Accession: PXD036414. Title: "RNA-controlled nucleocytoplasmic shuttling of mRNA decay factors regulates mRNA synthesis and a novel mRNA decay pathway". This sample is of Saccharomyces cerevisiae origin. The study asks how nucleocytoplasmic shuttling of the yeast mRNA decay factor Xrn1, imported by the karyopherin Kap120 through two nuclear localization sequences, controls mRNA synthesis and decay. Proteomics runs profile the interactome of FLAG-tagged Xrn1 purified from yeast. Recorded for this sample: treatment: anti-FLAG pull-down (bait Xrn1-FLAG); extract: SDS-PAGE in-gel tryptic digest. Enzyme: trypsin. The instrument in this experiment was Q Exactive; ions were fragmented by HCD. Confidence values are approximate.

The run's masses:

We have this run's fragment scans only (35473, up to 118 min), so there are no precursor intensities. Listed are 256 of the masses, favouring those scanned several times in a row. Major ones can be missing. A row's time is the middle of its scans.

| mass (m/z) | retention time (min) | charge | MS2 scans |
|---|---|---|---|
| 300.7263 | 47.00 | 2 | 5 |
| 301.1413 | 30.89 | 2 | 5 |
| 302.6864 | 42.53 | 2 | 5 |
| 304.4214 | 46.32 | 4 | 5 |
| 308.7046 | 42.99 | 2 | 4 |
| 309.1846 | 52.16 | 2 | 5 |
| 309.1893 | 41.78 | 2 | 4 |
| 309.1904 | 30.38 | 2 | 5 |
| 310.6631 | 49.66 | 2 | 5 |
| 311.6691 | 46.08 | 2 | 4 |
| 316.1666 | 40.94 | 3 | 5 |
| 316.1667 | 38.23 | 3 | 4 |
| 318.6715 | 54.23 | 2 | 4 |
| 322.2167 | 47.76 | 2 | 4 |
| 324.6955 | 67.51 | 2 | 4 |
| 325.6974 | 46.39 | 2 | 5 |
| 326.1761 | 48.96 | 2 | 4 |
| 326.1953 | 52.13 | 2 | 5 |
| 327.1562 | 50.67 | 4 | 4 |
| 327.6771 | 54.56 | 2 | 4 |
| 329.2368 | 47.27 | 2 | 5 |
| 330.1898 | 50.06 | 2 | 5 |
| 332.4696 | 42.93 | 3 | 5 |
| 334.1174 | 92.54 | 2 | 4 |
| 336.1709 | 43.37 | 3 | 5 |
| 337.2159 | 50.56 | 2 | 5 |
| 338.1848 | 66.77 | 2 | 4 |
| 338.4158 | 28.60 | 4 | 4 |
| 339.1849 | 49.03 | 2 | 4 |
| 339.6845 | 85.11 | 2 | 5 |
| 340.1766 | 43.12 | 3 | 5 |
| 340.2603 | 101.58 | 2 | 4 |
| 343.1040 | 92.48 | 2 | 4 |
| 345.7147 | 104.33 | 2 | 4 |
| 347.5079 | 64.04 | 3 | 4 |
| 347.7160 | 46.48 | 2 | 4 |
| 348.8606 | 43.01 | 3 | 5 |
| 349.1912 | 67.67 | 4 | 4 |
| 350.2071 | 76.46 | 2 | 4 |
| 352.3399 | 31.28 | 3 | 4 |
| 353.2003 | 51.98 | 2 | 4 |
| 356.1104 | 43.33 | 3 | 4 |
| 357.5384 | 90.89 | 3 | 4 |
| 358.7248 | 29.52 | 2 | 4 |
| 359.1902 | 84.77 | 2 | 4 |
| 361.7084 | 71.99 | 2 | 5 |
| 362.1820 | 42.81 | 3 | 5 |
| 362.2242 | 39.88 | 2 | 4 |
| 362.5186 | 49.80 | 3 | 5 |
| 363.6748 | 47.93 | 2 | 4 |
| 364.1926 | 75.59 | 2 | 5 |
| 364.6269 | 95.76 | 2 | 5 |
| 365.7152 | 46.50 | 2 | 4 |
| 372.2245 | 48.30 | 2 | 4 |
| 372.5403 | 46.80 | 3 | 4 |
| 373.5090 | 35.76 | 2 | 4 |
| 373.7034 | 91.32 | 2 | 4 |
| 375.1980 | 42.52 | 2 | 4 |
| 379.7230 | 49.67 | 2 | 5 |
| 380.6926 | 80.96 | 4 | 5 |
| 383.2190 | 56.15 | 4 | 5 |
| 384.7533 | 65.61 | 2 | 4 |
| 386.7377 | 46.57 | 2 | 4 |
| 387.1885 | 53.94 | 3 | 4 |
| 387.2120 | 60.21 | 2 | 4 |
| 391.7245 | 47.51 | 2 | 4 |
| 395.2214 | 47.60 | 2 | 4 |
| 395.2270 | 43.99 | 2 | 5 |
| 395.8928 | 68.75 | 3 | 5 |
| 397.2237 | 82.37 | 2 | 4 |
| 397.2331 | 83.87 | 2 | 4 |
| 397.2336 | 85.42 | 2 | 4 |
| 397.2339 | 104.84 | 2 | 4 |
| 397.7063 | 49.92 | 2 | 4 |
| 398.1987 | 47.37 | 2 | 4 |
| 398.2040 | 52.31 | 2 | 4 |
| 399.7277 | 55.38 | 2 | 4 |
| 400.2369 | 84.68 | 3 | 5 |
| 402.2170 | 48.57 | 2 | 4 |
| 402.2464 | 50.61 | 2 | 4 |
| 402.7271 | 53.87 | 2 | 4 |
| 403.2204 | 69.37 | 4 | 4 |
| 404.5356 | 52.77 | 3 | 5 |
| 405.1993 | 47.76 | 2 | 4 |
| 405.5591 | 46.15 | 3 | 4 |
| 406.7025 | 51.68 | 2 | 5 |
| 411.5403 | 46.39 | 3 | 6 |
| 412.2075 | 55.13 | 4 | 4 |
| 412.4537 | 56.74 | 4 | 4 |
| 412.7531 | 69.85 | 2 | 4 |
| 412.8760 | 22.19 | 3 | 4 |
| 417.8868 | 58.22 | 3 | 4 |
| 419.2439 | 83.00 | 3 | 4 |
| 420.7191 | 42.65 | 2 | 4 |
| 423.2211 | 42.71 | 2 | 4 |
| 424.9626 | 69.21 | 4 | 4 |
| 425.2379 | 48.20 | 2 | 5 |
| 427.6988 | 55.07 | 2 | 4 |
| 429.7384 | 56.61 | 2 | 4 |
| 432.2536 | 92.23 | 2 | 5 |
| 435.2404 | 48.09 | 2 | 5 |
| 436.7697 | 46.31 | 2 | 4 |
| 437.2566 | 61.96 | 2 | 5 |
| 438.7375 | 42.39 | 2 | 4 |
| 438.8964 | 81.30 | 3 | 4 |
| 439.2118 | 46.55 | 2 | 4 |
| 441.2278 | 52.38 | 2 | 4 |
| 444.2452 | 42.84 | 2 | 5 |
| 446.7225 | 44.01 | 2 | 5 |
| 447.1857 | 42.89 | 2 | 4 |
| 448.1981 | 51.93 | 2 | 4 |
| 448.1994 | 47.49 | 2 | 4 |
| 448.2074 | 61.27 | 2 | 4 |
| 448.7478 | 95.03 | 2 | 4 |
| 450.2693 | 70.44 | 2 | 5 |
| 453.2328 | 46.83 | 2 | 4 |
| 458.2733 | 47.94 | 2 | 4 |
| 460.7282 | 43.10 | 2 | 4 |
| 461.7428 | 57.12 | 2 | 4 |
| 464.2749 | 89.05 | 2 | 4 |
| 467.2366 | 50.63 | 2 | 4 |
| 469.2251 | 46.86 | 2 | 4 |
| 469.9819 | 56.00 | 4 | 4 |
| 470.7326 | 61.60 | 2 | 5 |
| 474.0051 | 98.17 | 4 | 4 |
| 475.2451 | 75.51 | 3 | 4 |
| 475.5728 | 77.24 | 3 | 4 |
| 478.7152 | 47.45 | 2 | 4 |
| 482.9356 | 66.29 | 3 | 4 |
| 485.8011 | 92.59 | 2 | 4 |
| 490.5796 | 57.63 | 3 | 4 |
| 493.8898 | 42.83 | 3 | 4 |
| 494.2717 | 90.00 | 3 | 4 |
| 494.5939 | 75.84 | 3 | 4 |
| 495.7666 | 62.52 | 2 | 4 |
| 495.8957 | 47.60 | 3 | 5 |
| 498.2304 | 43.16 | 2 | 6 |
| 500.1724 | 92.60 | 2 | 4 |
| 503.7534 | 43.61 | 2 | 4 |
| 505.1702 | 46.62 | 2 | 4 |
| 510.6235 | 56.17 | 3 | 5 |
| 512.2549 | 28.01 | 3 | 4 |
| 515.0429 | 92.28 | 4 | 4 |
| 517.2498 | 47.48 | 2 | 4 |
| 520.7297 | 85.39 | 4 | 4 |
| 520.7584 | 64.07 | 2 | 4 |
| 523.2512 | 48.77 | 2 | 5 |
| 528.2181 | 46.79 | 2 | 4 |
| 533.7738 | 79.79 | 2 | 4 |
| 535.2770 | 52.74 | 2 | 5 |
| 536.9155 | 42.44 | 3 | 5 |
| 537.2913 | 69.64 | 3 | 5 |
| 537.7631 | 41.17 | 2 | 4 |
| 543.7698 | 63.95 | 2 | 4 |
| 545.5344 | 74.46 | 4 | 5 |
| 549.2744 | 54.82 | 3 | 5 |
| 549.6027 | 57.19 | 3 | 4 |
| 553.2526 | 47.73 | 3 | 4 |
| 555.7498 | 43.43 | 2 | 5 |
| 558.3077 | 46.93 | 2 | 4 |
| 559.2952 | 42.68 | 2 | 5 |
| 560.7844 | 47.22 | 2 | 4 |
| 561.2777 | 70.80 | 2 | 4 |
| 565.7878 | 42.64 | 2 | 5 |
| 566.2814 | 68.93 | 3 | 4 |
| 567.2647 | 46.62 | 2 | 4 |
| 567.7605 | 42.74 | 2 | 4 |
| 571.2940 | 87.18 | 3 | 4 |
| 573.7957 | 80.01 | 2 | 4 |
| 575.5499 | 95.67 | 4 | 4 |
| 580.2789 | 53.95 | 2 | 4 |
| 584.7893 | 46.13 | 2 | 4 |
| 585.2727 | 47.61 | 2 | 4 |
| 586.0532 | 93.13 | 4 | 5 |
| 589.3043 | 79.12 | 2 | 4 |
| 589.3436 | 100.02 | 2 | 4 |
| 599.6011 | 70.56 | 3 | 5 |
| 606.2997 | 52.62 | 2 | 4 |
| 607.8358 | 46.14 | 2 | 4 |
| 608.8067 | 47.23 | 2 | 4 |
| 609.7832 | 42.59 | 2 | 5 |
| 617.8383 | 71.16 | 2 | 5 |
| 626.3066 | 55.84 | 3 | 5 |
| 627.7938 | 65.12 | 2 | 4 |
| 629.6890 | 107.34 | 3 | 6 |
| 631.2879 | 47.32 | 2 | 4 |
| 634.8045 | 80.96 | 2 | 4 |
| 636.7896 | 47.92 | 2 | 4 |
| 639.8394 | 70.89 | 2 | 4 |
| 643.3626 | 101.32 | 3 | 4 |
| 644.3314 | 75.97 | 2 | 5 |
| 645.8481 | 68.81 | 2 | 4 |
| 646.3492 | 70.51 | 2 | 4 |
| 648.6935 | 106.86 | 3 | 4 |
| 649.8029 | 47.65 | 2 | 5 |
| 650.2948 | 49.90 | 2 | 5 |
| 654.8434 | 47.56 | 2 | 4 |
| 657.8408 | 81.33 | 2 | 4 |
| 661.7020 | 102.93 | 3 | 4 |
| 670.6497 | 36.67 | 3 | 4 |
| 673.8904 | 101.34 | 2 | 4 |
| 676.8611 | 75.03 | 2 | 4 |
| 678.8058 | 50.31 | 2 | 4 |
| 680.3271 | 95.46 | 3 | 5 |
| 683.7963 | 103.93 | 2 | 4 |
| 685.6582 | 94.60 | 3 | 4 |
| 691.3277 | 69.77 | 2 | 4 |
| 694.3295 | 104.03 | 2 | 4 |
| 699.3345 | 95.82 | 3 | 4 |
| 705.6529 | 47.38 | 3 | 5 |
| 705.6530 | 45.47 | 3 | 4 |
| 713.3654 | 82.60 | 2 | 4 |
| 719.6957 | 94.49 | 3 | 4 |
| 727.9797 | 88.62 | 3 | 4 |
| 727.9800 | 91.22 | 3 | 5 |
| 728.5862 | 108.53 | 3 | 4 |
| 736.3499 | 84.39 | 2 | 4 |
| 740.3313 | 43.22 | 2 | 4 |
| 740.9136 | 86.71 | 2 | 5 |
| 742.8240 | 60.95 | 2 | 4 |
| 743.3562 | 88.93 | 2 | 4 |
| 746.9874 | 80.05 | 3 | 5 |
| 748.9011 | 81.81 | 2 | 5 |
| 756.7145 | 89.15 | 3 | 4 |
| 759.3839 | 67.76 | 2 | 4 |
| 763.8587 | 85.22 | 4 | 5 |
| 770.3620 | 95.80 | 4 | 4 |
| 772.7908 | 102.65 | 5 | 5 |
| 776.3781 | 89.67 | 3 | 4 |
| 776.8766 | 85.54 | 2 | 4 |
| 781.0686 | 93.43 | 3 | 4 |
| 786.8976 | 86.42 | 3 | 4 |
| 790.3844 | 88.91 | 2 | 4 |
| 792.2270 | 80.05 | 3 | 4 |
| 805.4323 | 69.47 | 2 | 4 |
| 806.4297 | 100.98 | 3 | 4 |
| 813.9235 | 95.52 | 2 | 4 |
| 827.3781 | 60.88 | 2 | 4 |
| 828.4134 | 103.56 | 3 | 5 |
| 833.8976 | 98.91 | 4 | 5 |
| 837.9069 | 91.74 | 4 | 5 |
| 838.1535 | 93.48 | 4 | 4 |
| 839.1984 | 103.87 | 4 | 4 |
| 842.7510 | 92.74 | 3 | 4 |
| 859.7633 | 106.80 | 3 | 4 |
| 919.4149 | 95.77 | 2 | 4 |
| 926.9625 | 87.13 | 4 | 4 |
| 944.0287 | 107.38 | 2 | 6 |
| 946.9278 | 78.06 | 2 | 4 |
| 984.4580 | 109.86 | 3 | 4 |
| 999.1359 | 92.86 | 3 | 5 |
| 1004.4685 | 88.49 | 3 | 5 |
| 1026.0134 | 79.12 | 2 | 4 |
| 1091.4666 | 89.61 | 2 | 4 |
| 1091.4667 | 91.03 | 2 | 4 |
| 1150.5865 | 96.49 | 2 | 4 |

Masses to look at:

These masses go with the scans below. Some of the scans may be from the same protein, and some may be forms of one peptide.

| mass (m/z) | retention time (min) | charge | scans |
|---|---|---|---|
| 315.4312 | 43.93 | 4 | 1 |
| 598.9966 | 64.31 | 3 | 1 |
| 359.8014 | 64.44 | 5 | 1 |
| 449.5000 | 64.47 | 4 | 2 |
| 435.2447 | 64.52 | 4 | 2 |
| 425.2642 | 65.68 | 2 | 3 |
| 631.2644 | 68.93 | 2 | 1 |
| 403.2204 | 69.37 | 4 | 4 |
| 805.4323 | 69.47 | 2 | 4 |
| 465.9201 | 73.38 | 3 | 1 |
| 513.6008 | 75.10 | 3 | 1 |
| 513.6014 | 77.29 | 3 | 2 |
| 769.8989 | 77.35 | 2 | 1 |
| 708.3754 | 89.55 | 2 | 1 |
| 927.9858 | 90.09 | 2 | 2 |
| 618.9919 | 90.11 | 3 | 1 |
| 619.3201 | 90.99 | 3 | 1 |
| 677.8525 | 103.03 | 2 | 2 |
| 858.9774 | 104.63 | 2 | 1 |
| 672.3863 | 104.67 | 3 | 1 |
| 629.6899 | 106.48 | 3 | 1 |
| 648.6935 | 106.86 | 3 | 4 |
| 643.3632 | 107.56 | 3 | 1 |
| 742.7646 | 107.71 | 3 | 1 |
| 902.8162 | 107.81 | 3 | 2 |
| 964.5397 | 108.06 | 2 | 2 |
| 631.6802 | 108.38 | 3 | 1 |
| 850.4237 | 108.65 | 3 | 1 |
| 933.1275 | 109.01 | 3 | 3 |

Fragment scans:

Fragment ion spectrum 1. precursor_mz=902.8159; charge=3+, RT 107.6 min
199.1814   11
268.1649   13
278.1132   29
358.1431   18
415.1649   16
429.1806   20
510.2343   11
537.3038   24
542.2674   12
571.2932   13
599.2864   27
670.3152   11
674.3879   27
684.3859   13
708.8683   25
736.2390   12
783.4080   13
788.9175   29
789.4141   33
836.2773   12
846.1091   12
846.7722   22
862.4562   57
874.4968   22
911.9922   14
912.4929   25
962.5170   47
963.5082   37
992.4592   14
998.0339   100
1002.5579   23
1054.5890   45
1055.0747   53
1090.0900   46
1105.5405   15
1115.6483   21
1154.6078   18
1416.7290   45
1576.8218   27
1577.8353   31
Peak identities:
268.1649: b3
278.1132: internal-GGY
358.1431: internal-PME
415.1649: internal-GPME
429.1806: internal-PMEA
510.2343: b5-H2O
537.3038: y5
542.2674: internal-PMEAI
571.2932: a6
599.2864: b6
783.4080: b8
788.9175: y15(2+)
789.4141: y15(2+) iso1
846.1091: y24(3+)
862.4562: y16(2+)
911.9922: y17(2+)
912.4929: y17(2+) iso1
962.5170: y18(2+)
998.0339: y19(2+)
1054.5890: y20(2+)
1090.0900: y21(2+)
1154.6078: y22(2+)
1576.8218: y15
1577.8353: y15 iso1
Candidate sequences:
#1 IGPMEAIATVFPVTGLVRDSDGGYIK | fairly confident

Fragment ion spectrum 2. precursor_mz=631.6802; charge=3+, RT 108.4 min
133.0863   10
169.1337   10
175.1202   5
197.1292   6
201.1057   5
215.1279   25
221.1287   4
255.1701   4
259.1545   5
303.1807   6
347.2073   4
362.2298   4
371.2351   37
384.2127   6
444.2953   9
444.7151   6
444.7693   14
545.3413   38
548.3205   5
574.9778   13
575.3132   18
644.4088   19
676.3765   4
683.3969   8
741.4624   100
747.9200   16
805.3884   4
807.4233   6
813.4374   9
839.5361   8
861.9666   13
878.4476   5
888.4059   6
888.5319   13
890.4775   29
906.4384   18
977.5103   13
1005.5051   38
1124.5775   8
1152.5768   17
Peak identities:
169.1337: internal-PV-CO
175.1202: y1
197.1292: internal-PV
362.2298: y7-H2O(2+)
371.2351: y7(2+)
444.2953: y4
444.7693: y8(2+)
545.3413: y5
574.9778: y16(3+)
575.3132: y16(3+) iso1
644.4088: y6
741.4624: y7
747.9200: y14(2+)
805.3884: b8
813.4374: y15(2+)
861.9666: y16(2+)
878.4476: a9
888.5319: y8
890.4775: y17(2+)
906.4384: b9
977.5103: a10
1005.5051: b10
1124.5775: a11
1152.5768: b11
Candidate sequences:
#1 IGPMEAIATVFPVTGLVR + a sodium ion in place of a proton (+21.982 Da) (site open) | fairly confident

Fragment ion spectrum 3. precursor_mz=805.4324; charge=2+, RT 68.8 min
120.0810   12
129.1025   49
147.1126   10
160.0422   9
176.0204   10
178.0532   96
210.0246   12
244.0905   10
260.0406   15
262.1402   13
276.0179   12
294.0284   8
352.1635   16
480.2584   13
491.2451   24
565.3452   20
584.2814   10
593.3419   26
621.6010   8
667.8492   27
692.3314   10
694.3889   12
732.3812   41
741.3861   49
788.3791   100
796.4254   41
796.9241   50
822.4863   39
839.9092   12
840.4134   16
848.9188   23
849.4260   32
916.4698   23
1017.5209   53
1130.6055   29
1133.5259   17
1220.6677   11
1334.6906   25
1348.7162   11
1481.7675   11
Peak identities:
120.0810: imm. F
129.1025: y1-H2O
147.1126: y1
244.0905: internal-QD
262.1402: y2
352.1635: internal-FGF
480.2584: b4
491.2451: y4
565.3452: a5
593.3419: b5
667.8492: y12(2+)
694.3889: b6
732.3812: b13(2+)
741.3861: y13(2+)
788.3791: y7
796.4254: precursor-H2O(2+)
796.9241: precursor-NH3(2+)
822.4863: b7
916.4698: y8
1017.5209: y9
1130.6055: y10
1220.6677: b11
1334.6906: y12
1348.7162: b12
1481.7675: y13
Candidate sequences:
#1 KFGFITKPAETQDK | confident

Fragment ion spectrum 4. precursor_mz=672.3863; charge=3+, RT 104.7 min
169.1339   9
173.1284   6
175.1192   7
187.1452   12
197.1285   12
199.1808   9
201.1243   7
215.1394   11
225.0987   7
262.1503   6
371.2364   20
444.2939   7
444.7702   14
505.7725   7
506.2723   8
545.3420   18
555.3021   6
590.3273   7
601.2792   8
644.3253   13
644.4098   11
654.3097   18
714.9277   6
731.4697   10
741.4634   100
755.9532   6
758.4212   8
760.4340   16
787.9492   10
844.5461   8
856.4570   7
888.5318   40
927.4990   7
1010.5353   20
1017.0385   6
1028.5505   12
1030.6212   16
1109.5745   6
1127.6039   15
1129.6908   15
Against scan 2, the neutral mass is about 122.12 Da heavier. Shared peaks include that scan's y1, y4, y5, y6, y7, y7(2+), y8 and y8(2+). Moved by the same mass: scan 2's b8 to 927.4990 (b9 here), b9 to 1028.5505 (b10 here).
Peak identities:
169.1339: internal-PV-CO
173.1284: internal-TV-CO
175.1192: y1
197.1285: internal-PV
201.1243: internal-TV
371.2364: y7(2+)
444.2939: y4
444.7702: y8(2+)
505.7725: b10-H2O(2+)
506.2723: b10-H2O(2+) iso1
545.3420: y5
555.3021: b11-H2O(2+)
644.4098: y6
741.4634: y7
856.4570: b8
888.5318: y8
927.4990: b9
1010.5353: b10-H2O
1028.5505: b10
Candidate sequences:
#1 KIGPM[Oxidation]EAIATVFPVTGLVR | confident

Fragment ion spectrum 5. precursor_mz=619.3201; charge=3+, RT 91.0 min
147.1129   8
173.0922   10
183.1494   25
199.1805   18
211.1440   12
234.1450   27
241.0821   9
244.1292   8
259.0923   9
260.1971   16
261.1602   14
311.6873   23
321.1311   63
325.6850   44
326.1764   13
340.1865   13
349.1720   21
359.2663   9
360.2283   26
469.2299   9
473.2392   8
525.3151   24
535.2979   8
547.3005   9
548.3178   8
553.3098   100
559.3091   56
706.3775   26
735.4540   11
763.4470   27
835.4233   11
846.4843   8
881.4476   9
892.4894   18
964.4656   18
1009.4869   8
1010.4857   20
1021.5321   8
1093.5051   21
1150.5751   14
Peak identities:
147.1129: y1
183.1494: internal-PI-CO
211.1440: internal-PI
234.1450: y2
241.0821: internal-EE-H2O
259.0923: internal-EE
325.6850: b6(2+)
340.1865: internal-PIE
349.1720: y3
469.2299: internal-PIEE
473.2392: internal-FPLN[Deamidated]
525.3151: a5
535.2979: b5-H2O
553.3098: b5
559.3091: y5
706.3775: y6
735.4540: a7
763.4470: b7
835.4233: y7
892.4894: b8
964.4656: y8
1021.5321: b9
1093.5051: y9
1150.5751: b10
Candidate sequences:
#1 ERGPIPIEEEFPLN[Deamidated]SK | confident

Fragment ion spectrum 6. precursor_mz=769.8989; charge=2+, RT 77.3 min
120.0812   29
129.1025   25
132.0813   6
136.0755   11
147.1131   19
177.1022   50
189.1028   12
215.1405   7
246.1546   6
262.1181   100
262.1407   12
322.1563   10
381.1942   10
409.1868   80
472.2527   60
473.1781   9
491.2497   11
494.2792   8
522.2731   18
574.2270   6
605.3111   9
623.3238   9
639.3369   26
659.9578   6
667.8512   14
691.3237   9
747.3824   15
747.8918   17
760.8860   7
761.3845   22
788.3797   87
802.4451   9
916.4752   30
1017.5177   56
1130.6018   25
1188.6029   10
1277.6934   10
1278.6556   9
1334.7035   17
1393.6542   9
Compared with scan 3, the neutral mass is about 71.07 Da lighter. Recurring here: scan 3's y2, y4, y7, y8, y9, y10, y12 and y12(2+). Moved by the same mass: that scan's b4 to 409.1868 (b3 here), b5 to 522.2731 (b4 here), b6 to 623.3238 (b5 here).
Peak identities:
120.0812: imm. F
129.1025: y1-H2O
147.1131: y1
177.1022: a1
215.1405: internal-IT
262.1181: b2
262.1407: y2
381.1942: a3
409.1868: b3
491.2497: y4
494.2792: a4
522.2731: b4
605.3111: b5-H2O
623.3238: b5
639.3369: b11(2+)
667.8512: y12(2+)
691.3237: y6
760.8860: precursor-H2O(2+)
761.3845: precursor-NH3(2+)
788.3797: y7
916.4752: y8
1017.5177: y9
1130.6018: y10
1277.6934: y11
1334.7035: y12
Candidate sequences:
#1 [Carbamidomethyl]-FGFITKPAETQDK | fairly confident

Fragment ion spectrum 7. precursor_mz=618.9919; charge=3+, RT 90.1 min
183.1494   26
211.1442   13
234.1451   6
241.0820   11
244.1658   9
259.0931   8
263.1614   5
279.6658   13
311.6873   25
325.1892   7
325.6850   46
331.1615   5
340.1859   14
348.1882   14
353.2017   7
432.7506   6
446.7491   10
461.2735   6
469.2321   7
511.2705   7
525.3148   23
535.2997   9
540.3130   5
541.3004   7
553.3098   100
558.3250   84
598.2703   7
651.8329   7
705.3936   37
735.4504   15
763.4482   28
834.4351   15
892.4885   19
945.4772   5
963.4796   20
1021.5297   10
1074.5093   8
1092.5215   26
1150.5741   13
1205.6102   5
Relative to scan 5, the neutral mass is about 0.98 Da lighter. The peaks in common include scan 5's b5, b6(2+), b7, b8, b9, b10 and y2. Moved by the same mass: that scan's y3 to 348.1882, y5 to 558.3250, y6 to 705.3936, y7 to 834.4351, y8 to 963.4796.
Peak identities:
183.1494: internal-PI-CO
211.1442: internal-PI
234.1451: y2
241.0820: internal-EE-H2O
259.0931: internal-EE
279.6658: y5(2+)
325.1892: internal-PLN
325.6850: b6(2+)
331.1615: y3-NH3
340.1859: internal-PIE
348.1882: y3
353.2017: y6(2+)
446.7491: b8(2+)
461.2735: y4
469.2321: internal-PIEE
511.2705: b9(2+)
525.3148: a5
535.2997: b5-H2O
540.3130: y5-H2O
541.3004: y5-NH3
553.3098: b5
558.3250: y5
598.2703: internal-PIEEE
651.8329: y11(2+)
705.3936: y6
735.4504: a7
763.4482: b7
834.4351: y7
892.4885: b8
945.4772: y8-H2O
963.4796: y8
1021.5297: b9
1074.5093: y9-H2O
1092.5215: y9
1150.5741: b10
1205.6102: y10
Candidate sequences:
#1 ERGPIPIEEEFPLNSK | confident

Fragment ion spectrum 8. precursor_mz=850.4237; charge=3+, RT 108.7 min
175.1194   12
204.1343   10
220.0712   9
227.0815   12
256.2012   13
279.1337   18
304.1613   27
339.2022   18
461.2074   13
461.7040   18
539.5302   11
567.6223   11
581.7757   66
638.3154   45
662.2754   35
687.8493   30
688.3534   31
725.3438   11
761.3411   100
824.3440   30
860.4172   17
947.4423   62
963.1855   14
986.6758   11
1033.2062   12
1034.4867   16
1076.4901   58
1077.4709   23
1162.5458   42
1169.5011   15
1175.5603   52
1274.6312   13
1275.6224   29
Peak identities:
175.1194: y1
304.1613: y2
339.2022: internal-PLQ
662.2754: y5
761.3411: y6
824.3440: b7
860.4172: y7
947.4423: y8
1034.4867: b9
1076.4901: y9
1162.5458: b10
1175.5603: y10
1274.6312: y11
1275.6224: b11
Candidate sequences:
#1 SPTPDYYPLQLVVESVVNEDER | confident

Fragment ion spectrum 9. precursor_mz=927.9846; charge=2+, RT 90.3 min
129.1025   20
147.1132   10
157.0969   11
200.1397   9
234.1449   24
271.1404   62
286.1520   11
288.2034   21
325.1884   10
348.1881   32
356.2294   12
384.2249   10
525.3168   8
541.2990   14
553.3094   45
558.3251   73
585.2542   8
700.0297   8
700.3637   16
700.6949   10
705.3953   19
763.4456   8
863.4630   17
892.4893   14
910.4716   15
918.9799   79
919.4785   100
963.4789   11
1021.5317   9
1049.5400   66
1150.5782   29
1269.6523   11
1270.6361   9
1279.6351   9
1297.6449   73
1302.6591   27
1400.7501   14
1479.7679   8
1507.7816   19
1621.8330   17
Same neutral mass as scan 7, in a different charge state and at about the same time. The peaks in common include that scan's b8, b9, b10, y2, y3, y5, y6 and y8.
Peak identities:
129.1025: y1-H2O
147.1132: y1
234.1449: y2
286.1520: b2
325.1884: internal-PLN
348.1881: y3
525.3168: a5
541.2990: y5-NH3
553.3094: b5
558.3251: y5
705.3953: y6
763.4456: b7
863.4630: y15(2+)
892.4893: b8
918.9799: precursor-H2O(2+)
919.4785: precursor-NH3(2+)
963.4789: y8
1021.5317: b9
1150.5782: b10
1269.6523: a11
1279.6351: b11-H2O
1297.6449: b11
1302.6591: y11
1507.7816: b13
1621.8330: b14
Candidate sequences:
#1 ERGPIPIEEEFPLNSK | confident

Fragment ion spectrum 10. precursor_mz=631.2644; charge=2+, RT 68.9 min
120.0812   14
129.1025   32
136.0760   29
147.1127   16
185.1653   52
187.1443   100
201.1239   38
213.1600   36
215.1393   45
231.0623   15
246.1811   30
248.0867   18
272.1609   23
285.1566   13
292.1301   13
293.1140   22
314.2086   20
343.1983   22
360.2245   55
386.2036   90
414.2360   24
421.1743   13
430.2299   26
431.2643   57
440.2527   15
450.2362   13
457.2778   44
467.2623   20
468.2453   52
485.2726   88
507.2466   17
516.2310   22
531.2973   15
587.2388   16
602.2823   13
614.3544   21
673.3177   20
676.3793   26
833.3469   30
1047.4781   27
Peak identities:
136.0760: imm. Y
187.1443: a2
215.1393: b2
231.0623: y2-NH3
248.0867: y2
507.2466: b4
Candidate sequences:
#1 TIYEYQESND | leaning

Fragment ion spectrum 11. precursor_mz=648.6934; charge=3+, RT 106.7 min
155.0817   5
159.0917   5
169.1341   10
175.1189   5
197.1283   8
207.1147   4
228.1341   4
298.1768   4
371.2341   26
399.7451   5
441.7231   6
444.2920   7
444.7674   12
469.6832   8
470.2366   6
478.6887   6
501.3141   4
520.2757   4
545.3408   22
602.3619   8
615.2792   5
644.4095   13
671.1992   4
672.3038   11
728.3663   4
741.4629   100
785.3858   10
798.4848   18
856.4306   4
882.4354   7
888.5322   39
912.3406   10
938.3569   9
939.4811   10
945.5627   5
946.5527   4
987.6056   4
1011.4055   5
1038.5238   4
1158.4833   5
Relative to scan 4, this peptide measures about 71.08 Da lighter. Shared peaks include scan 4's y1, y4, y5, y6, y7, y7(2+), y8 and y8(2+). Moved by the same mass: that scan's b8 to 785.3858 (b7 here), b9 to 856.4306 (b8 here).
Peak identities:
155.0817: internal-GP
169.1341: internal-PV-CO
175.1189: y1
197.1283: internal-PV
228.1341: b2
298.1768: internal-PVT
371.2341: y7(2+)
444.2920: y4
444.7674: y8(2+)
545.3408: y5
644.4095: y6
672.3038: b6
741.4629: y7
785.3858: b7
856.4306: b8
888.5322: y8
987.6056: y9
1038.5238: b10-H2O
Candidate sequences:
#1 [Carbamidomethyl]-IGPM[Oxidation]EAIATVFPVTGLVR | leaning

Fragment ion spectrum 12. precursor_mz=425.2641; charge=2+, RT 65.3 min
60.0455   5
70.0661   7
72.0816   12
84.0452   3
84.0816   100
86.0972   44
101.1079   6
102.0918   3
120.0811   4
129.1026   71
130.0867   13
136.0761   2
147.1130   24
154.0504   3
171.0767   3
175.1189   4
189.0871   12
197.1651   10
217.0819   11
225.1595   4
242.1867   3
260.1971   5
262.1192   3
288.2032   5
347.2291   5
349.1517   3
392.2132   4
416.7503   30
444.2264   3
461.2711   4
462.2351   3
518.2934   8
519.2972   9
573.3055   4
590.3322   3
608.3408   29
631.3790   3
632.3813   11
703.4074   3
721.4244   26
Peak identities:
60.0455: imm. S
84.0816: imm. K-NH3
86.0972: imm. L/I
101.1079: a1
120.0811: imm. F
129.1026: y1-H2O
130.0867: y1-NH3
147.1130: y1
225.1595: b2-NH3
242.1867: b2
260.1971: y2
262.1192: internal-FN
347.2291: y3
349.1517: internal-FNS
416.7503: precursor-NH3(2+)
461.2711: y4
462.2351: internal-LFNS
573.3055: b5-NH3
590.3322: b5
608.3408: y5
703.4074: b6
721.4244: y6
Candidate sequences:
#1 KLFNSLK | confident

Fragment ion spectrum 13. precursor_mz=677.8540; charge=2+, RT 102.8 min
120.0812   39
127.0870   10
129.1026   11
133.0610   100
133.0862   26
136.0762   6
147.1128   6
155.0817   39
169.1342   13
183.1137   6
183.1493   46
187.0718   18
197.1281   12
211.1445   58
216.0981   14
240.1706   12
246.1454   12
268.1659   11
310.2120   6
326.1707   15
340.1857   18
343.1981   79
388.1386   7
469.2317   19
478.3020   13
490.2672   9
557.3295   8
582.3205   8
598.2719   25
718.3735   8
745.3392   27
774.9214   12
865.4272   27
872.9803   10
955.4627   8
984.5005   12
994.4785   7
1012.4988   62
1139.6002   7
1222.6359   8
Peak identities:
120.0812: imm. F
127.0870: a2
133.0610: y1
155.0817: b2
183.1493: internal-PI-CO
211.1445: internal-PI
240.1706: a3
246.1454: y2
268.1659: b3
326.1707: y3-NH3
340.1857: internal-PIE
343.1981: y3
388.1386: internal-EEE
469.2317: internal-PIEE
478.3020: b5
490.2672: y4
598.2719: internal-PIEEE
718.3735: b7-H2O
745.3392: internal-PIEEEF
865.4272: b8
984.5005: a9
1012.4988: b9
1222.6359: b11
Candidate sequences:
#1 GPIPIEEEFPLN | fairly confident

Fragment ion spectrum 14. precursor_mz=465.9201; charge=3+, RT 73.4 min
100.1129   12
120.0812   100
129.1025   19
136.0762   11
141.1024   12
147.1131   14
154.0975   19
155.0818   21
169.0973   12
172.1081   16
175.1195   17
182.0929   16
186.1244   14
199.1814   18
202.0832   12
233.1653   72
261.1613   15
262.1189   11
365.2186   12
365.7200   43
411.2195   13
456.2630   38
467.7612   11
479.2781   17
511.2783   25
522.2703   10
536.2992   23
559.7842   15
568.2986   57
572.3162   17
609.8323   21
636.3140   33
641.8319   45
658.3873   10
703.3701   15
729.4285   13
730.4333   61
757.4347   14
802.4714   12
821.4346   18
Peak identities:
120.0812: imm. F
175.1195: y1
202.0832: internal-NS
233.1653: a2
261.1613: b2
262.1189: internal-FN
411.2195: y6(2+)
467.7612: y7(2+)
479.2781: y8-CH4SO(2+)
511.2783: y8(2+)
522.2703: y4
536.2992: y9-CH4SO(2+)
559.7842: y9-NH3(2+)
568.2986: y9(2+)
572.3162: y5-CH4SO
609.8323: y10-CH4SO(2+)
636.3140: y5
641.8319: y10(2+)
757.4347: y6-CH4SO
821.4346: y6
Candidate sequences:
#1 LFNSLK[Carbamidomethyl]NSM[Oxidation]LR | fairly confident

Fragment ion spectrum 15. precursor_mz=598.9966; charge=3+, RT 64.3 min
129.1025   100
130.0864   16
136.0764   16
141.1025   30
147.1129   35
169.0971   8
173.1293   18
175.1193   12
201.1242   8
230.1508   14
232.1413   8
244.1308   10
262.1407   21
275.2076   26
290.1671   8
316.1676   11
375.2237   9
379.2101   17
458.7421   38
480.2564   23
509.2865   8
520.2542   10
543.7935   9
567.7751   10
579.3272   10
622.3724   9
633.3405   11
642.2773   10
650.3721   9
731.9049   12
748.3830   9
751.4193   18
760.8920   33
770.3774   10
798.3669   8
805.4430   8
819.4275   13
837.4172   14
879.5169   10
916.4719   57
Peak identities:
129.1025: y1-H2O
130.0864: y1-NH3
141.1025: internal-PA-CO
147.1129: y1
169.0971: internal-PA
230.1508: internal-TK
244.1308: internal-DK
275.2076: y2
316.1676: b2-NH3
458.7421: y8(2+)
520.2542: b4-NH3
622.3724: a5
633.3405: b5-NH3
642.2773: internal-PAETQD
650.3721: b5
731.9049: y13(2+)
748.3830: y6
751.4193: b6
760.8920: b13(2+)
805.4430: y14(2+)
819.4275: y7
879.5169: b7
916.4719: y8
Candidate sequences:
#1 [Carbamidomethyl]-KFGFITKPAETQDKK | tentative
#2 K[Carbamidomethyl]FGFITKPAETQDKK | doubtful

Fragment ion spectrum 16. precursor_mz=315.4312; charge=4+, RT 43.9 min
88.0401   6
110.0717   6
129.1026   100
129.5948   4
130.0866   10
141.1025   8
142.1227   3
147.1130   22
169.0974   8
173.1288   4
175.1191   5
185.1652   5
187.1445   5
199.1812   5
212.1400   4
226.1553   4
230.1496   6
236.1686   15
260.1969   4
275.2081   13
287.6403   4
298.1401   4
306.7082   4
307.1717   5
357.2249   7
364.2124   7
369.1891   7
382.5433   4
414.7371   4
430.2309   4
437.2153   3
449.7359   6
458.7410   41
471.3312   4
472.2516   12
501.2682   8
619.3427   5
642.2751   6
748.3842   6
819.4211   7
Peak identities:
88.0401: imm. D
129.1026: y1-H2O
129.5948: y2-NH3(2+)
130.0866: y1-NH3
147.1130: y1
187.1445: a2
275.2081: y2
298.1401: internal-PAE
382.5433: y10(3+)
449.7359: y8-H2O(2+)
458.7410: y8(2+)
501.2682: y4-NH3
619.3427: y5
642.2751: internal-PAETQD
748.3842: y6
819.4211: y7
Candidate sequences:
#1 ITKPAETQDKK | confident

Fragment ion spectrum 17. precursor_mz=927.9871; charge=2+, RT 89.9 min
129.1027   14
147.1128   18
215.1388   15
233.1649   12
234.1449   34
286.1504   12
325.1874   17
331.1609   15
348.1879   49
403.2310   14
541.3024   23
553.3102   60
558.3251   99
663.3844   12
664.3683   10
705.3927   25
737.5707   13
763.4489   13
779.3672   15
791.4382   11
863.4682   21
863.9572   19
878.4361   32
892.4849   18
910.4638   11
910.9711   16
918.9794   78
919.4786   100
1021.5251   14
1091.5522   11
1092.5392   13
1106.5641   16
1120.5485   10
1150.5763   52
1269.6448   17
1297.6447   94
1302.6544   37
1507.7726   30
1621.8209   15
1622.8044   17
The same precursor as scan 9 and at about the same time. Shared peaks include scan 9's b14, y1, y2, y3, y5, y6, y11 and y15(2+).
Peak identities:
129.1027: y1-H2O
147.1128: y1
234.1449: y2
286.1504: b2
325.1874: internal-PLN
331.1609: y3-NH3
348.1879: y3
541.3024: y5-NH3
553.3102: b5
558.3251: y5
705.3927: y6
763.4489: b7
863.4682: y15(2+)
892.4849: b8
918.9794: precursor-H2O(2+)
919.4786: precursor-NH3(2+)
1021.5251: b9
1150.5763: b10
1269.6448: a11
1297.6447: b11
1302.6544: y11
1507.7726: b13
1621.8209: b14
Candidate sequences:
#1 ERGPIPIEEEFPLNSK | confident

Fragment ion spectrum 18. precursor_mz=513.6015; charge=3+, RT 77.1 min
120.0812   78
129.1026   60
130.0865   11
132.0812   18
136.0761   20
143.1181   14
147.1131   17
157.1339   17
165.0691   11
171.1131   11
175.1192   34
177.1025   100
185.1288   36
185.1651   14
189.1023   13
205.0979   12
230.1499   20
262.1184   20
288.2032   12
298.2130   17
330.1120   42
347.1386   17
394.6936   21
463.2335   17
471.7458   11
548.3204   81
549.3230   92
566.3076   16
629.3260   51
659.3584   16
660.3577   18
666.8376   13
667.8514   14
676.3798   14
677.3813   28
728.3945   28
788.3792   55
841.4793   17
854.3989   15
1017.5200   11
Peak identities:
120.0812: imm. F
129.1026: y1-H2O
130.0865: y1-NH3
147.1131: y1
177.1025: a1
205.0979: b1
262.1184: b2
394.6936: y7(2+)
667.8514: y12(2+)
788.3792: y7
1017.5200: y9
Candidate sequences:
#1 [Carbamidomethyl]-FGFITKPAETQDK | doubtful

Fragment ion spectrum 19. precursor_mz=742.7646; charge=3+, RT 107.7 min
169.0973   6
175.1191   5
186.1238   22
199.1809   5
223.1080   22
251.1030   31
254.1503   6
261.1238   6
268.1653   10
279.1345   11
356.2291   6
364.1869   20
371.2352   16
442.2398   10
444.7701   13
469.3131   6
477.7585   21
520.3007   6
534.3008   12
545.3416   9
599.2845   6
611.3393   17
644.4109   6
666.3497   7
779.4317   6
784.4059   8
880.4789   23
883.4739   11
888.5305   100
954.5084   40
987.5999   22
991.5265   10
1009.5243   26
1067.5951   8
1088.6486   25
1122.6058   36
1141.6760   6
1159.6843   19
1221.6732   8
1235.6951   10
Compared with scan 4, this peptide measures about 211.13 Da heavier. The peaks in common include that scan's y1, y5, y6, y7(2+), y8 and y8(2+). Shifted by that mass: scan 4's b8 to 1067.5951 (b10 here).
Peak identities:
175.1191: y1
268.1653: internal-IGP
356.2291: b3
371.2352: y7(2+)
442.2398: b8(2+)
444.7701: y8(2+)
469.3131: b4
477.7585: b9(2+)
534.3008: b10(2+)
545.3416: y5
611.3393: b12-H2O(2+)
644.4109: y6
883.4739: b8
888.5305: y8
954.5084: b9
987.5999: y9
1067.5951: b10
1088.6486: y10
1141.6760: y11-H2O
1159.6843: y11
1221.6732: b12-H2O
Candidate sequences:
#1 AVK[Carbamidomethyl]IGPMEAIATVFPVTGLVR | tentative
#2 [Carbamidomethyl]-AVKIGPMEAIATVFPVTGLVR | doubtful

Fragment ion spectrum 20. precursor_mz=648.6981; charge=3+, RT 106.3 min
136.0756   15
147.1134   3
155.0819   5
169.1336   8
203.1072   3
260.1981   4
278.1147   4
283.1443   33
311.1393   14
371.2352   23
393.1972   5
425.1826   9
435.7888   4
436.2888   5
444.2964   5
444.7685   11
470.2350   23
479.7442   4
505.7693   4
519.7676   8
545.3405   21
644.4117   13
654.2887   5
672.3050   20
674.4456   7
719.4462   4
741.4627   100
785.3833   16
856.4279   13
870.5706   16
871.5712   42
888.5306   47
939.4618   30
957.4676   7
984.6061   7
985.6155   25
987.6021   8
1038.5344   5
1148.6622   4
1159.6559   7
Peak identities:
155.0819: internal-GP
371.2352: y7(2+)
444.2964: y4
444.7685: y8(2+)
545.3405: y5
644.4117: y6
654.2887: b6-H2O
672.3050: b6
741.4627: y7
785.3833: b7
856.4279: b8
888.5306: y8
939.4618: b9-H2O
957.4676: b9
987.6021: y9
1038.5344: b10-H2O
Candidate sequences:
#1 [Carbamidomethyl]-IGPM[Oxidation]EAIATVFPVTGLVR | doubtful
#2 IGPM[Oxidation]E[Carbamidomethyl]AIATVFPVTGLVR | doubtful

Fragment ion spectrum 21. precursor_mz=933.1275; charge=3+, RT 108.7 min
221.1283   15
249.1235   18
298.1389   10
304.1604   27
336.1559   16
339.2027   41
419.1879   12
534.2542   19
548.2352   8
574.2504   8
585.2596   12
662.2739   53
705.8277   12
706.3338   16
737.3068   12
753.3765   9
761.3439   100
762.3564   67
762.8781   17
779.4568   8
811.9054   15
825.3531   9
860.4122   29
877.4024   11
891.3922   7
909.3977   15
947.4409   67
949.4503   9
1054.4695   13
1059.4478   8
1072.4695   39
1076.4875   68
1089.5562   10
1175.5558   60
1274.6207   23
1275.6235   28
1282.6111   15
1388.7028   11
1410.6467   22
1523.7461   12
Relative to scan 8, this peptide measures about 248.11 Da heavier. Shared peaks include that scan's y2, y5, y6, y7, y8, y9, y10 and y11. Shifted by that mass: that scan's b7 to 1072.4695 (b9 here), b9 to 1282.6111 (b11 here), b10 to 1410.6467 (b12 here), b11 to 1523.7461 (b13 here).
Peak identities:
221.1283: a2
249.1235: b2
304.1604: y2
336.1559: b3
339.2027: internal-PLQ
419.1879: y3
534.2542: b5
548.2352: y4
574.2504: internal-PTPDY
662.2739: y5
761.3439: y6
860.4122: y7
891.3922: b8-H2O
909.3977: b8
947.4409: y8
1059.4478: y9-NH3
1072.4695: b9
1076.4875: y9
1175.5558: y10
1274.6207: y11
1275.6235: y11 iso1
1282.6111: b11
1410.6467: b12
1523.7461: b13
Candidate sequences:
#1 TFSPTPDYYPLQLVVESVVNEDER | confident

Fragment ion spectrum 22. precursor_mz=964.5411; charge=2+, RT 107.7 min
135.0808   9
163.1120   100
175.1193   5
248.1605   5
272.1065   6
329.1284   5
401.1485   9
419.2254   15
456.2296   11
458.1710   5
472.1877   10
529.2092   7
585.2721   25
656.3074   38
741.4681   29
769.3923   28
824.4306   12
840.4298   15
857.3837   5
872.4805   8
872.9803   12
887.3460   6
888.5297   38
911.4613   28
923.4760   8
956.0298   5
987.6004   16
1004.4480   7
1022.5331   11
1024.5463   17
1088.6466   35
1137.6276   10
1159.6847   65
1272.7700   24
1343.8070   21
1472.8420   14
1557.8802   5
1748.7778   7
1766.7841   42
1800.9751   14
Compared with scan 2, this peptide measures about 35.05 Da heavier. The peaks in common include scan 2's y1, y7 and y8. Moved by the same mass: that scan's b8 to 840.4298.
Peak identities:
175.1193: y1
456.2296: b4
585.2721: b5
656.3074: b6
741.4681: y7
769.3923: b7
840.4298: b8
888.5297: y8
923.4760: b9-H2O
956.0298: precursor-NH3(2+)
987.6004: y9
1022.5331: b10-H2O
1088.6466: y10
1159.6847: y11
1272.7700: y12
1343.8070: y13
1472.8420: y14
Candidate sequences:
#1 [Carbamidomethyl]-IGPMEAIATVFPVTGLVR | leaning
#2 IGPM[Carbamidomethyl]EAIATVFPVTGLVR | doubtful

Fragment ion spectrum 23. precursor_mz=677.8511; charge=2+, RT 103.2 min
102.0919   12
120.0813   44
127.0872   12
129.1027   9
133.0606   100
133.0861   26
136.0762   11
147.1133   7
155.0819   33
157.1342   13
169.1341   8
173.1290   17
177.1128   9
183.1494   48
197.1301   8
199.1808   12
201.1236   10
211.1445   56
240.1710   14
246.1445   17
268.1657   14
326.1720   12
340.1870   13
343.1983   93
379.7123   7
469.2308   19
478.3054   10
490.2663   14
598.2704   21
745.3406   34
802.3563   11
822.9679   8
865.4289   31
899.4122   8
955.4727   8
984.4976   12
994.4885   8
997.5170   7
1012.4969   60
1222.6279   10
Same precursor as scan 13 and at about the same time. Shared peaks include that scan's b5, b8, b9, b11, y1, y2, y3 and y4.
Peak identities:
120.0813: imm. F
127.0872: a2
133.0606: y1
155.0819: b2
183.1494: internal-PI-CO
211.1445: internal-PI
240.1710: a3
246.1445: y2
268.1657: b3
326.1720: y3-NH3
340.1870: internal-PIE
343.1983: y3
469.2308: internal-PIEE
478.3054: b5
490.2663: y4
598.2704: internal-PIEEE
745.3406: internal-PIEEEF
865.4289: b8
984.4976: a9
994.4885: b9-H2O
1012.4969: b9
1222.6279: b11
Candidate sequences:
#1 GPIPIEEEFPLN | confident

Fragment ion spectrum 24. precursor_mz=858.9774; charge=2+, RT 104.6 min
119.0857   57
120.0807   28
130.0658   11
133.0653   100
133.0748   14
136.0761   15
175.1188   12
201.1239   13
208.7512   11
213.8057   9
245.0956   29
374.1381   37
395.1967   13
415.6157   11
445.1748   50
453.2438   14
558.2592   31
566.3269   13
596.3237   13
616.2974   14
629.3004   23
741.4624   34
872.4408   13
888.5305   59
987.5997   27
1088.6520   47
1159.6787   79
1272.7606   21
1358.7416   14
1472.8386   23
Relative to scan 4, the neutral mass is about 298.20 Da lighter. Recurring here: that scan's y1, y7 and y8. Shifted by that mass: that scan's b8 to 558.2592 (b5 here), b9 to 629.3004 (b6 here).
Peak identities:
120.0807: imm. F
175.1188: y1
201.1239: internal-TV
245.0956: b2
374.1381: b3
445.1748: b4
558.2592: b5
629.3004: b6
741.4624: y7
888.5305: y8
987.5997: y9
1088.6520: y10
1159.6787: y11
1272.7606: y12
1472.8386: y14
Candidate sequences:
#1 PM[Oxidation]EAIATVFPVTGLVR | confident

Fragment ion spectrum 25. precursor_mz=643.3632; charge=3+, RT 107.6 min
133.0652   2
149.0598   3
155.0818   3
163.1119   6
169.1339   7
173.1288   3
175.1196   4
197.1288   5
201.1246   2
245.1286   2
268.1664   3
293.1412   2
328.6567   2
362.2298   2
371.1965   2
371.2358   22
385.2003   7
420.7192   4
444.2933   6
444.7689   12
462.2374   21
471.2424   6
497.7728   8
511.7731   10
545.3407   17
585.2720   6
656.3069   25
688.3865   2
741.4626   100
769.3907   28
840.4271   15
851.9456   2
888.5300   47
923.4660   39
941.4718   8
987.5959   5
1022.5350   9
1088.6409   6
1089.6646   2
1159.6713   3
Peak identities:
155.0818: internal-GP
169.1339: internal-PV-CO
173.1288: internal-TV-CO
175.1196: y1
197.1288: internal-PV
201.1246: internal-TV
245.1286: internal-FP
268.1664: b3
362.2298: y7-H2O(2+)
371.2358: y7(2+)
444.2933: y4
444.7689: y8(2+)
545.3407: y5
585.2720: b5
656.3069: b6
741.4626: y7
769.3907: b7
840.4271: b8
888.5300: y8
923.4660: b9-H2O
941.4718: b9
987.5959: y9
1022.5350: b10-H2O
1088.6409: y10
1159.6713: y11
Candidate sequences:
#1 IGPME[Carbamidomethyl]AIATVFPVTGLVR | doubtful
#2 IGPM[Carbamidomethyl]EAIATVFPVTGLVR | doubtful
#3 [Carbamidomethyl]-IGPMEAIATVFPVTGLVR | doubtful

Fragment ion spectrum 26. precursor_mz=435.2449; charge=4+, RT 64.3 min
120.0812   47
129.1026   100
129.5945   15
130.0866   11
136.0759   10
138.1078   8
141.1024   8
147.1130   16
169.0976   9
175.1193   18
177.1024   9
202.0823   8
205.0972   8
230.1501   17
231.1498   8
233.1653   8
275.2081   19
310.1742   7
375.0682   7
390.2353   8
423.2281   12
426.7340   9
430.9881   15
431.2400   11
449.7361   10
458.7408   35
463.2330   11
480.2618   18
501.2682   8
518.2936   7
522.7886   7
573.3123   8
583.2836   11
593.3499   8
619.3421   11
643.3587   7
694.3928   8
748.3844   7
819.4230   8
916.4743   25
Relative to scan 3, this peptide measures about 128.10 Da heavier. Recurring here: scan 3's b4, b5, b6 and y1. Moved by the same mass: scan 3's y2 to 390.2353 (y3 here), y4 to 619.3421 (y5 here), y7 to 916.4743 (y8 here).
Peak identities:
120.0812: imm. F
129.1026: y1-H2O
129.5945: y2-NH3(2+)
130.0866: y1-NH3
138.1078: y2(2+)
141.1024: internal-PA-CO
147.1130: y1
169.0976: internal-PA
177.1024: internal-FG-CO
205.0972: internal-FG
230.1501: internal-TK
275.2081: y2
310.1742: y5(2+)
390.2353: y3
430.9881: precursor-NH3(4+)
431.2400: precursor-NH3(4+) iso1
449.7361: y8-H2O(2+)
458.7408: y8(2+)
463.2330: b4-NH3
480.2618: b4
501.2682: y4-NH3
518.2936: y4
522.7886: y9(2+)
573.3123: y10(2+)
593.3499: b5
619.3421: y5
694.3928: b6
748.3844: y6
819.4230: y7
916.4743: y8
Candidate sequences:
#1 KFGFITKPAETQDKK | confident

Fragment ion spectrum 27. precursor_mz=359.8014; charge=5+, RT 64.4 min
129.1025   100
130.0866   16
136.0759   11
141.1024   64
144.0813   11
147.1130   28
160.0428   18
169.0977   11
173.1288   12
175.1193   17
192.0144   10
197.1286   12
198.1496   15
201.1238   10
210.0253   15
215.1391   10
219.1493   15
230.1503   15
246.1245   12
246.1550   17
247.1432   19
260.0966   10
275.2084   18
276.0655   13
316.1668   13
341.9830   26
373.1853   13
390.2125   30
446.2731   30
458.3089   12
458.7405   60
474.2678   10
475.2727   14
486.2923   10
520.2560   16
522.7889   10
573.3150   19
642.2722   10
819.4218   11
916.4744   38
Against scan 26, this peptide measures about 57.02 Da heavier. Recurring here: scan 26's y1, y2, y7, y8, y8(2+), y9(2+) and y10(2+).
Peak identities:
129.1025: y1-H2O
130.0866: y1-NH3
147.1130: y1
275.2084: y2
316.1668: b2-NH3
373.1853: b3-NH3
390.2125: b3
458.7405: y8(2+)
520.2560: b4-NH3
522.7889: y9(2+)
573.3150: y10(2+)
642.2722: internal-PAETQD
819.4218: y7
916.4744: y8
Candidate sequences:
#1 [Carbamidomethyl]-KFGFITKPAETQDKK | leaning
#2 K[Carbamidomethyl]FGFITKPAETQDKK | doubtful

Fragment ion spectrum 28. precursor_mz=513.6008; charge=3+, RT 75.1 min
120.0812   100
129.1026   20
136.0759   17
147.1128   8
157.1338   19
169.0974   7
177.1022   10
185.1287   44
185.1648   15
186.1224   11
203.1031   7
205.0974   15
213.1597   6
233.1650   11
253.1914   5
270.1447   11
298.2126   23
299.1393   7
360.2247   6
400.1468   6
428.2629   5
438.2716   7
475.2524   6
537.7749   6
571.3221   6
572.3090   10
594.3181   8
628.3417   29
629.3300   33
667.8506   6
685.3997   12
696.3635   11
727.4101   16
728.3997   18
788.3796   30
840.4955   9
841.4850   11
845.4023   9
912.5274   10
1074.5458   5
Peak identities:
120.0812: imm. F
129.1026: y1-H2O
147.1128: y1
177.1022: a2
205.0974: b2
537.7749: y9(2+)
594.3181: y10(2+)
667.8506: y11(2+)
696.3635: y12(2+)
788.3796: y7
1074.5458: y9
Candidate sequences:
#1 FGFITK[Carbamidomethyl]PAETQDK | tentative
#2 FGFITKPAETQD[Carbamidomethyl]K | doubtful
#3 FGFITKPAE[Carbamidomethyl]TQDK | doubtful

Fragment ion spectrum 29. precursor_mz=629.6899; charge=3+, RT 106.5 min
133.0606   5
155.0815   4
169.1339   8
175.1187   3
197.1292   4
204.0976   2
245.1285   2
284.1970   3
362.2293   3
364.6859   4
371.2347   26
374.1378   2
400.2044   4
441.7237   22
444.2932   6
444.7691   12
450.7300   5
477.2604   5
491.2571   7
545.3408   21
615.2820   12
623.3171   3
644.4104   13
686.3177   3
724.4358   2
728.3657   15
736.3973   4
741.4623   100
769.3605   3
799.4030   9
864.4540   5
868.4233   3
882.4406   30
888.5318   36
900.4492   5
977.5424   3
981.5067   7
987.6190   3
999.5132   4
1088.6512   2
Compared with scan 4, this peptide measures about 128.09 Da lighter. Shared peaks include scan 4's y1, y4, y5, y6, y7, y7(2+), y8 and y8(2+). Shifted by that mass: that scan's b8 to 728.3657 (b7 here), b9 to 799.4030 (b8 here), b10 to 900.4492 (b9 here).
Peak identities:
155.0815: internal-GP
169.1339: internal-PV-CO
175.1187: y1
197.1292: internal-PV
245.1285: internal-FP
362.2293: y7-H2O(2+)
371.2347: y7(2+)
374.1378: internal-PM[Oxidation]E
444.2932: y4
444.7691: y8(2+)
545.3408: y5
615.2820: b6
644.4104: y6
724.4358: y7-NH3
728.3657: b7
741.4623: y7
799.4030: b8
882.4406: b9-H2O
888.5318: y8
900.4492: b9
981.5067: b10-H2O
999.5132: b10
1088.6512: y10
Candidate sequences:
#1 IGPM[Oxidation]EAIATVFPVTGLVR | fairly confident

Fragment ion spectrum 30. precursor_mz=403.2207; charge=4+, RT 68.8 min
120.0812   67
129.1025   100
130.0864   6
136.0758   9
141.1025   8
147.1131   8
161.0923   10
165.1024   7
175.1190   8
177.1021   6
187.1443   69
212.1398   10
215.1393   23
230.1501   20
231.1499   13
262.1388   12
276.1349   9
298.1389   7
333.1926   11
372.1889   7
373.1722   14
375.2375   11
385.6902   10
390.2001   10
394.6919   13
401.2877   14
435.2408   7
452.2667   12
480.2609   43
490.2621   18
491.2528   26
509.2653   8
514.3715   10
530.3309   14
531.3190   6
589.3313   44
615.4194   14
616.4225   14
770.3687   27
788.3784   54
The same neutral mass as scan 3, in a different charge state and at about the same time. Recurring here: scan 3's b4, y1, y2, y4 and y7.
Peak identities:
120.0812: imm. F
129.1025: y1-H2O
130.0864: y1-NH3
147.1131: y1
187.1443: internal-IT-CO
212.1398: internal-TK-H2O
215.1393: internal-IT
230.1501: internal-TK
262.1388: y2
298.1389: internal-PAE
333.1926: b3
372.1889: y3-H2O
373.1722: y3-NH3
385.6902: y7-H2O(2+)
390.2001: y3
394.6919: y7(2+)
452.2667: a4
480.2609: b4
491.2528: y4
509.2653: y9(2+)
770.3687: y7-H2O
788.3784: y7
Candidate sequences:
#1 KFGFITKPAETQDK | confident

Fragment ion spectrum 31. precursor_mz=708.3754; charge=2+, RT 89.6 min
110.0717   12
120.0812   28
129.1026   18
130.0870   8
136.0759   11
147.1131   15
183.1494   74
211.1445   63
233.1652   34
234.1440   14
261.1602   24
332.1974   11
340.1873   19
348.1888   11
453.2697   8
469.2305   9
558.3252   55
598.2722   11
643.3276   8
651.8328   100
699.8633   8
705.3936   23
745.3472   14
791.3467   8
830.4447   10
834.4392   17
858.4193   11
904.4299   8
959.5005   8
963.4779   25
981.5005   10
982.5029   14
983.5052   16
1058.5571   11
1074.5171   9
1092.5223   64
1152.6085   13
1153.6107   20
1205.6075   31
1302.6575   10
Against scan 7, the neutral mass is about 439.22 Da lighter. Recurring here: scan 7's y3, y5, y6, y7, y8, y9, y10 and y11(2+). Moved by the same mass: that scan's b8 to 453.2697 (b4 here).
Peak identities:
120.0812: imm. F
129.1026: y1-H2O
130.0870: y1-NH3
147.1131: y1
183.1494: a2
211.1445: b2
234.1440: y2
340.1873: internal-PIE
348.1888: y3
453.2697: b4
469.2305: internal-PIEE
558.3252: y5
598.2722: internal-PIEEE
651.8328: y11(2+)
699.8633: precursor-NH3(2+)
705.3936: y6
834.4392: y7
858.4193: b7
963.4779: y8
1074.5171: y9-H2O
1092.5223: y9
1205.6075: y10
1302.6575: y11
Candidate sequences:
#1 IPIEEEFPLNSK | confident

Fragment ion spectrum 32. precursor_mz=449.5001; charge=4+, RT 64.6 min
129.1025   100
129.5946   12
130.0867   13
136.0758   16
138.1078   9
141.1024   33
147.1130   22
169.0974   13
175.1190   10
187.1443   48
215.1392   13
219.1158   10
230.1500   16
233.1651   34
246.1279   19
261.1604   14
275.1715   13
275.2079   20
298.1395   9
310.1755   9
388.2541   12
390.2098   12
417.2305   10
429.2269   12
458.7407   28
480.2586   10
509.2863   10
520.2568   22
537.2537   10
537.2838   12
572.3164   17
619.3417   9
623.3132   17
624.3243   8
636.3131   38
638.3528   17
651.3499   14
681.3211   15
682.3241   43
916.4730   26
Peak identities:
129.1025: y1-H2O
129.5946: y2-NH3(2+)
130.0867: y1-NH3
138.1078: y2(2+)
147.1130: y1
275.2079: y2
298.1395: internal-PAE
310.1755: y5(2+)
390.2098: b3
458.7407: y8(2+)
509.2863: a4
520.2568: b4-NH3
537.2838: b4
619.3417: y5
916.4730: y8
Candidate sequences:
#1 [Carbamidomethyl]-KFGFITKPAETQDKK | doubtful
#2 K[Carbamidomethyl]FGFITKPAETQDKK | doubtful

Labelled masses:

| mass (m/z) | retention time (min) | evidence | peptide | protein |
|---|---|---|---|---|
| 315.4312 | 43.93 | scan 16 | ITKPAETQDKK | XRN1 |
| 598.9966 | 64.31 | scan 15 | [Carbamidomethyl]-KFGFITKPAETQDKK (only a guess) | XRN1, if the peptide is right |
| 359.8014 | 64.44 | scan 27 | [Carbamidomethyl]-KFGFITKPAETQDKK (uncertain) | XRN1, if the peptide is right |
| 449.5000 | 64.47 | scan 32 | [Carbamidomethyl]-KFGFITKPAETQDKK (only a guess) | XRN1, if the peptide is right |
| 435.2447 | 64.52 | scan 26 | KFGFITKPAETQDKK | XRN1 |
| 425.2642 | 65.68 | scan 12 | KLFNSLK | XRN1 |
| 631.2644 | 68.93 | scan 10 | TIYEYQESND (uncertain) | XRN1, if the peptide is right |
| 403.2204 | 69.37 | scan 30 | KFGFITKPAETQDK | XRN1 |
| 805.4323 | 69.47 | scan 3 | KFGFITKPAETQDK | XRN1 |
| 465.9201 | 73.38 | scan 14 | LFNSLK[Carbamidomethyl]NSM[Oxidation]LR | XRN1 |
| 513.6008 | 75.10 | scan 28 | FGFITK[Carbamidomethyl]PAETQDK (uncertain) | XRN1, if the peptide is right |
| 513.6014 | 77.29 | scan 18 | [Carbamidomethyl]-FGFITKPAETQDK (only a guess) | XRN1, if the peptide is right |
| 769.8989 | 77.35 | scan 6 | [Carbamidomethyl]-FGFITKPAETQDK | XRN1 |
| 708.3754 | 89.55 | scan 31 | IPIEEEFPLNSK | XRN1 |
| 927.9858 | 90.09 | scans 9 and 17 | ERGPIPIEEEFPLNSK | XRN1 |
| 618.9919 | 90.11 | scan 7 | ERGPIPIEEEFPLNSK | XRN1 |
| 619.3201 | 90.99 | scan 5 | ERGPIPIEEEFPLN[Deamidated]SK | XRN1 |
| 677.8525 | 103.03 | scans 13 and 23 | GPIPIEEEFPLN | XRN1 |
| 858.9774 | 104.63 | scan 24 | PM[Oxidation]EAIATVFPVTGLVR | XRN1 |
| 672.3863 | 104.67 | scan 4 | KIGPM[Oxidation]EAIATVFPVTGLVR | XRN1 |
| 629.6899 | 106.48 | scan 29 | IGPM[Oxidation]EAIATVFPVTGLVR | XRN1 |
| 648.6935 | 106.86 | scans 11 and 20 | [Carbamidomethyl]-IGPM[Oxidation]EAIATVFPVTGLVR (uncertain) | XRN1, if the peptide is right |
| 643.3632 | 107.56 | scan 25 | IGPME[Carbamidomethyl]AIATVFPVTGLVR (only a guess) | XRN1, if the peptide is right |
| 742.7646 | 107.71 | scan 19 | AVK[Carbamidomethyl]IGPMEAIATVFPVTGLVR (uncertain) | XRN1, if the peptide is right |
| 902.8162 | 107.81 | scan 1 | IGPMEAIATVFPVTGLVRDSDGGYIK | XRN1 |
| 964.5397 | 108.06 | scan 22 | [Carbamidomethyl]-IGPMEAIATVFPVTGLVR (uncertain) | XRN1, if the peptide is right |
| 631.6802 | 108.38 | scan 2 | IGPMEAIATVFPVTGLVR, carrying a sodium ion in place of a proton (+21.982 Da) at an undetermined site | XRN1 |
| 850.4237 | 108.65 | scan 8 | SPTPDYYPLQLVVESVVNEDER | XRN1 |
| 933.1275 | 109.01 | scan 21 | TFSPTPDYYPLQLVVESVVNEDER | XRN1 |

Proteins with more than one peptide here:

- Scans 1, 2, 3, 4, 5, 6, 7, 8, 9, 12, 13, 14, 16, 17, 21, 23, 24, 26, 29, 30 and 31: 15 peptides of 5'-3' exoribonuclease 1 (XRN1, P22147). These scans cover residues 826-851, 860-910 and 913-928 of its 1528 residues. Scans 10, 11, 15, 18, 19, 20, 22, 25, 27, 28 and 32 may belong here too.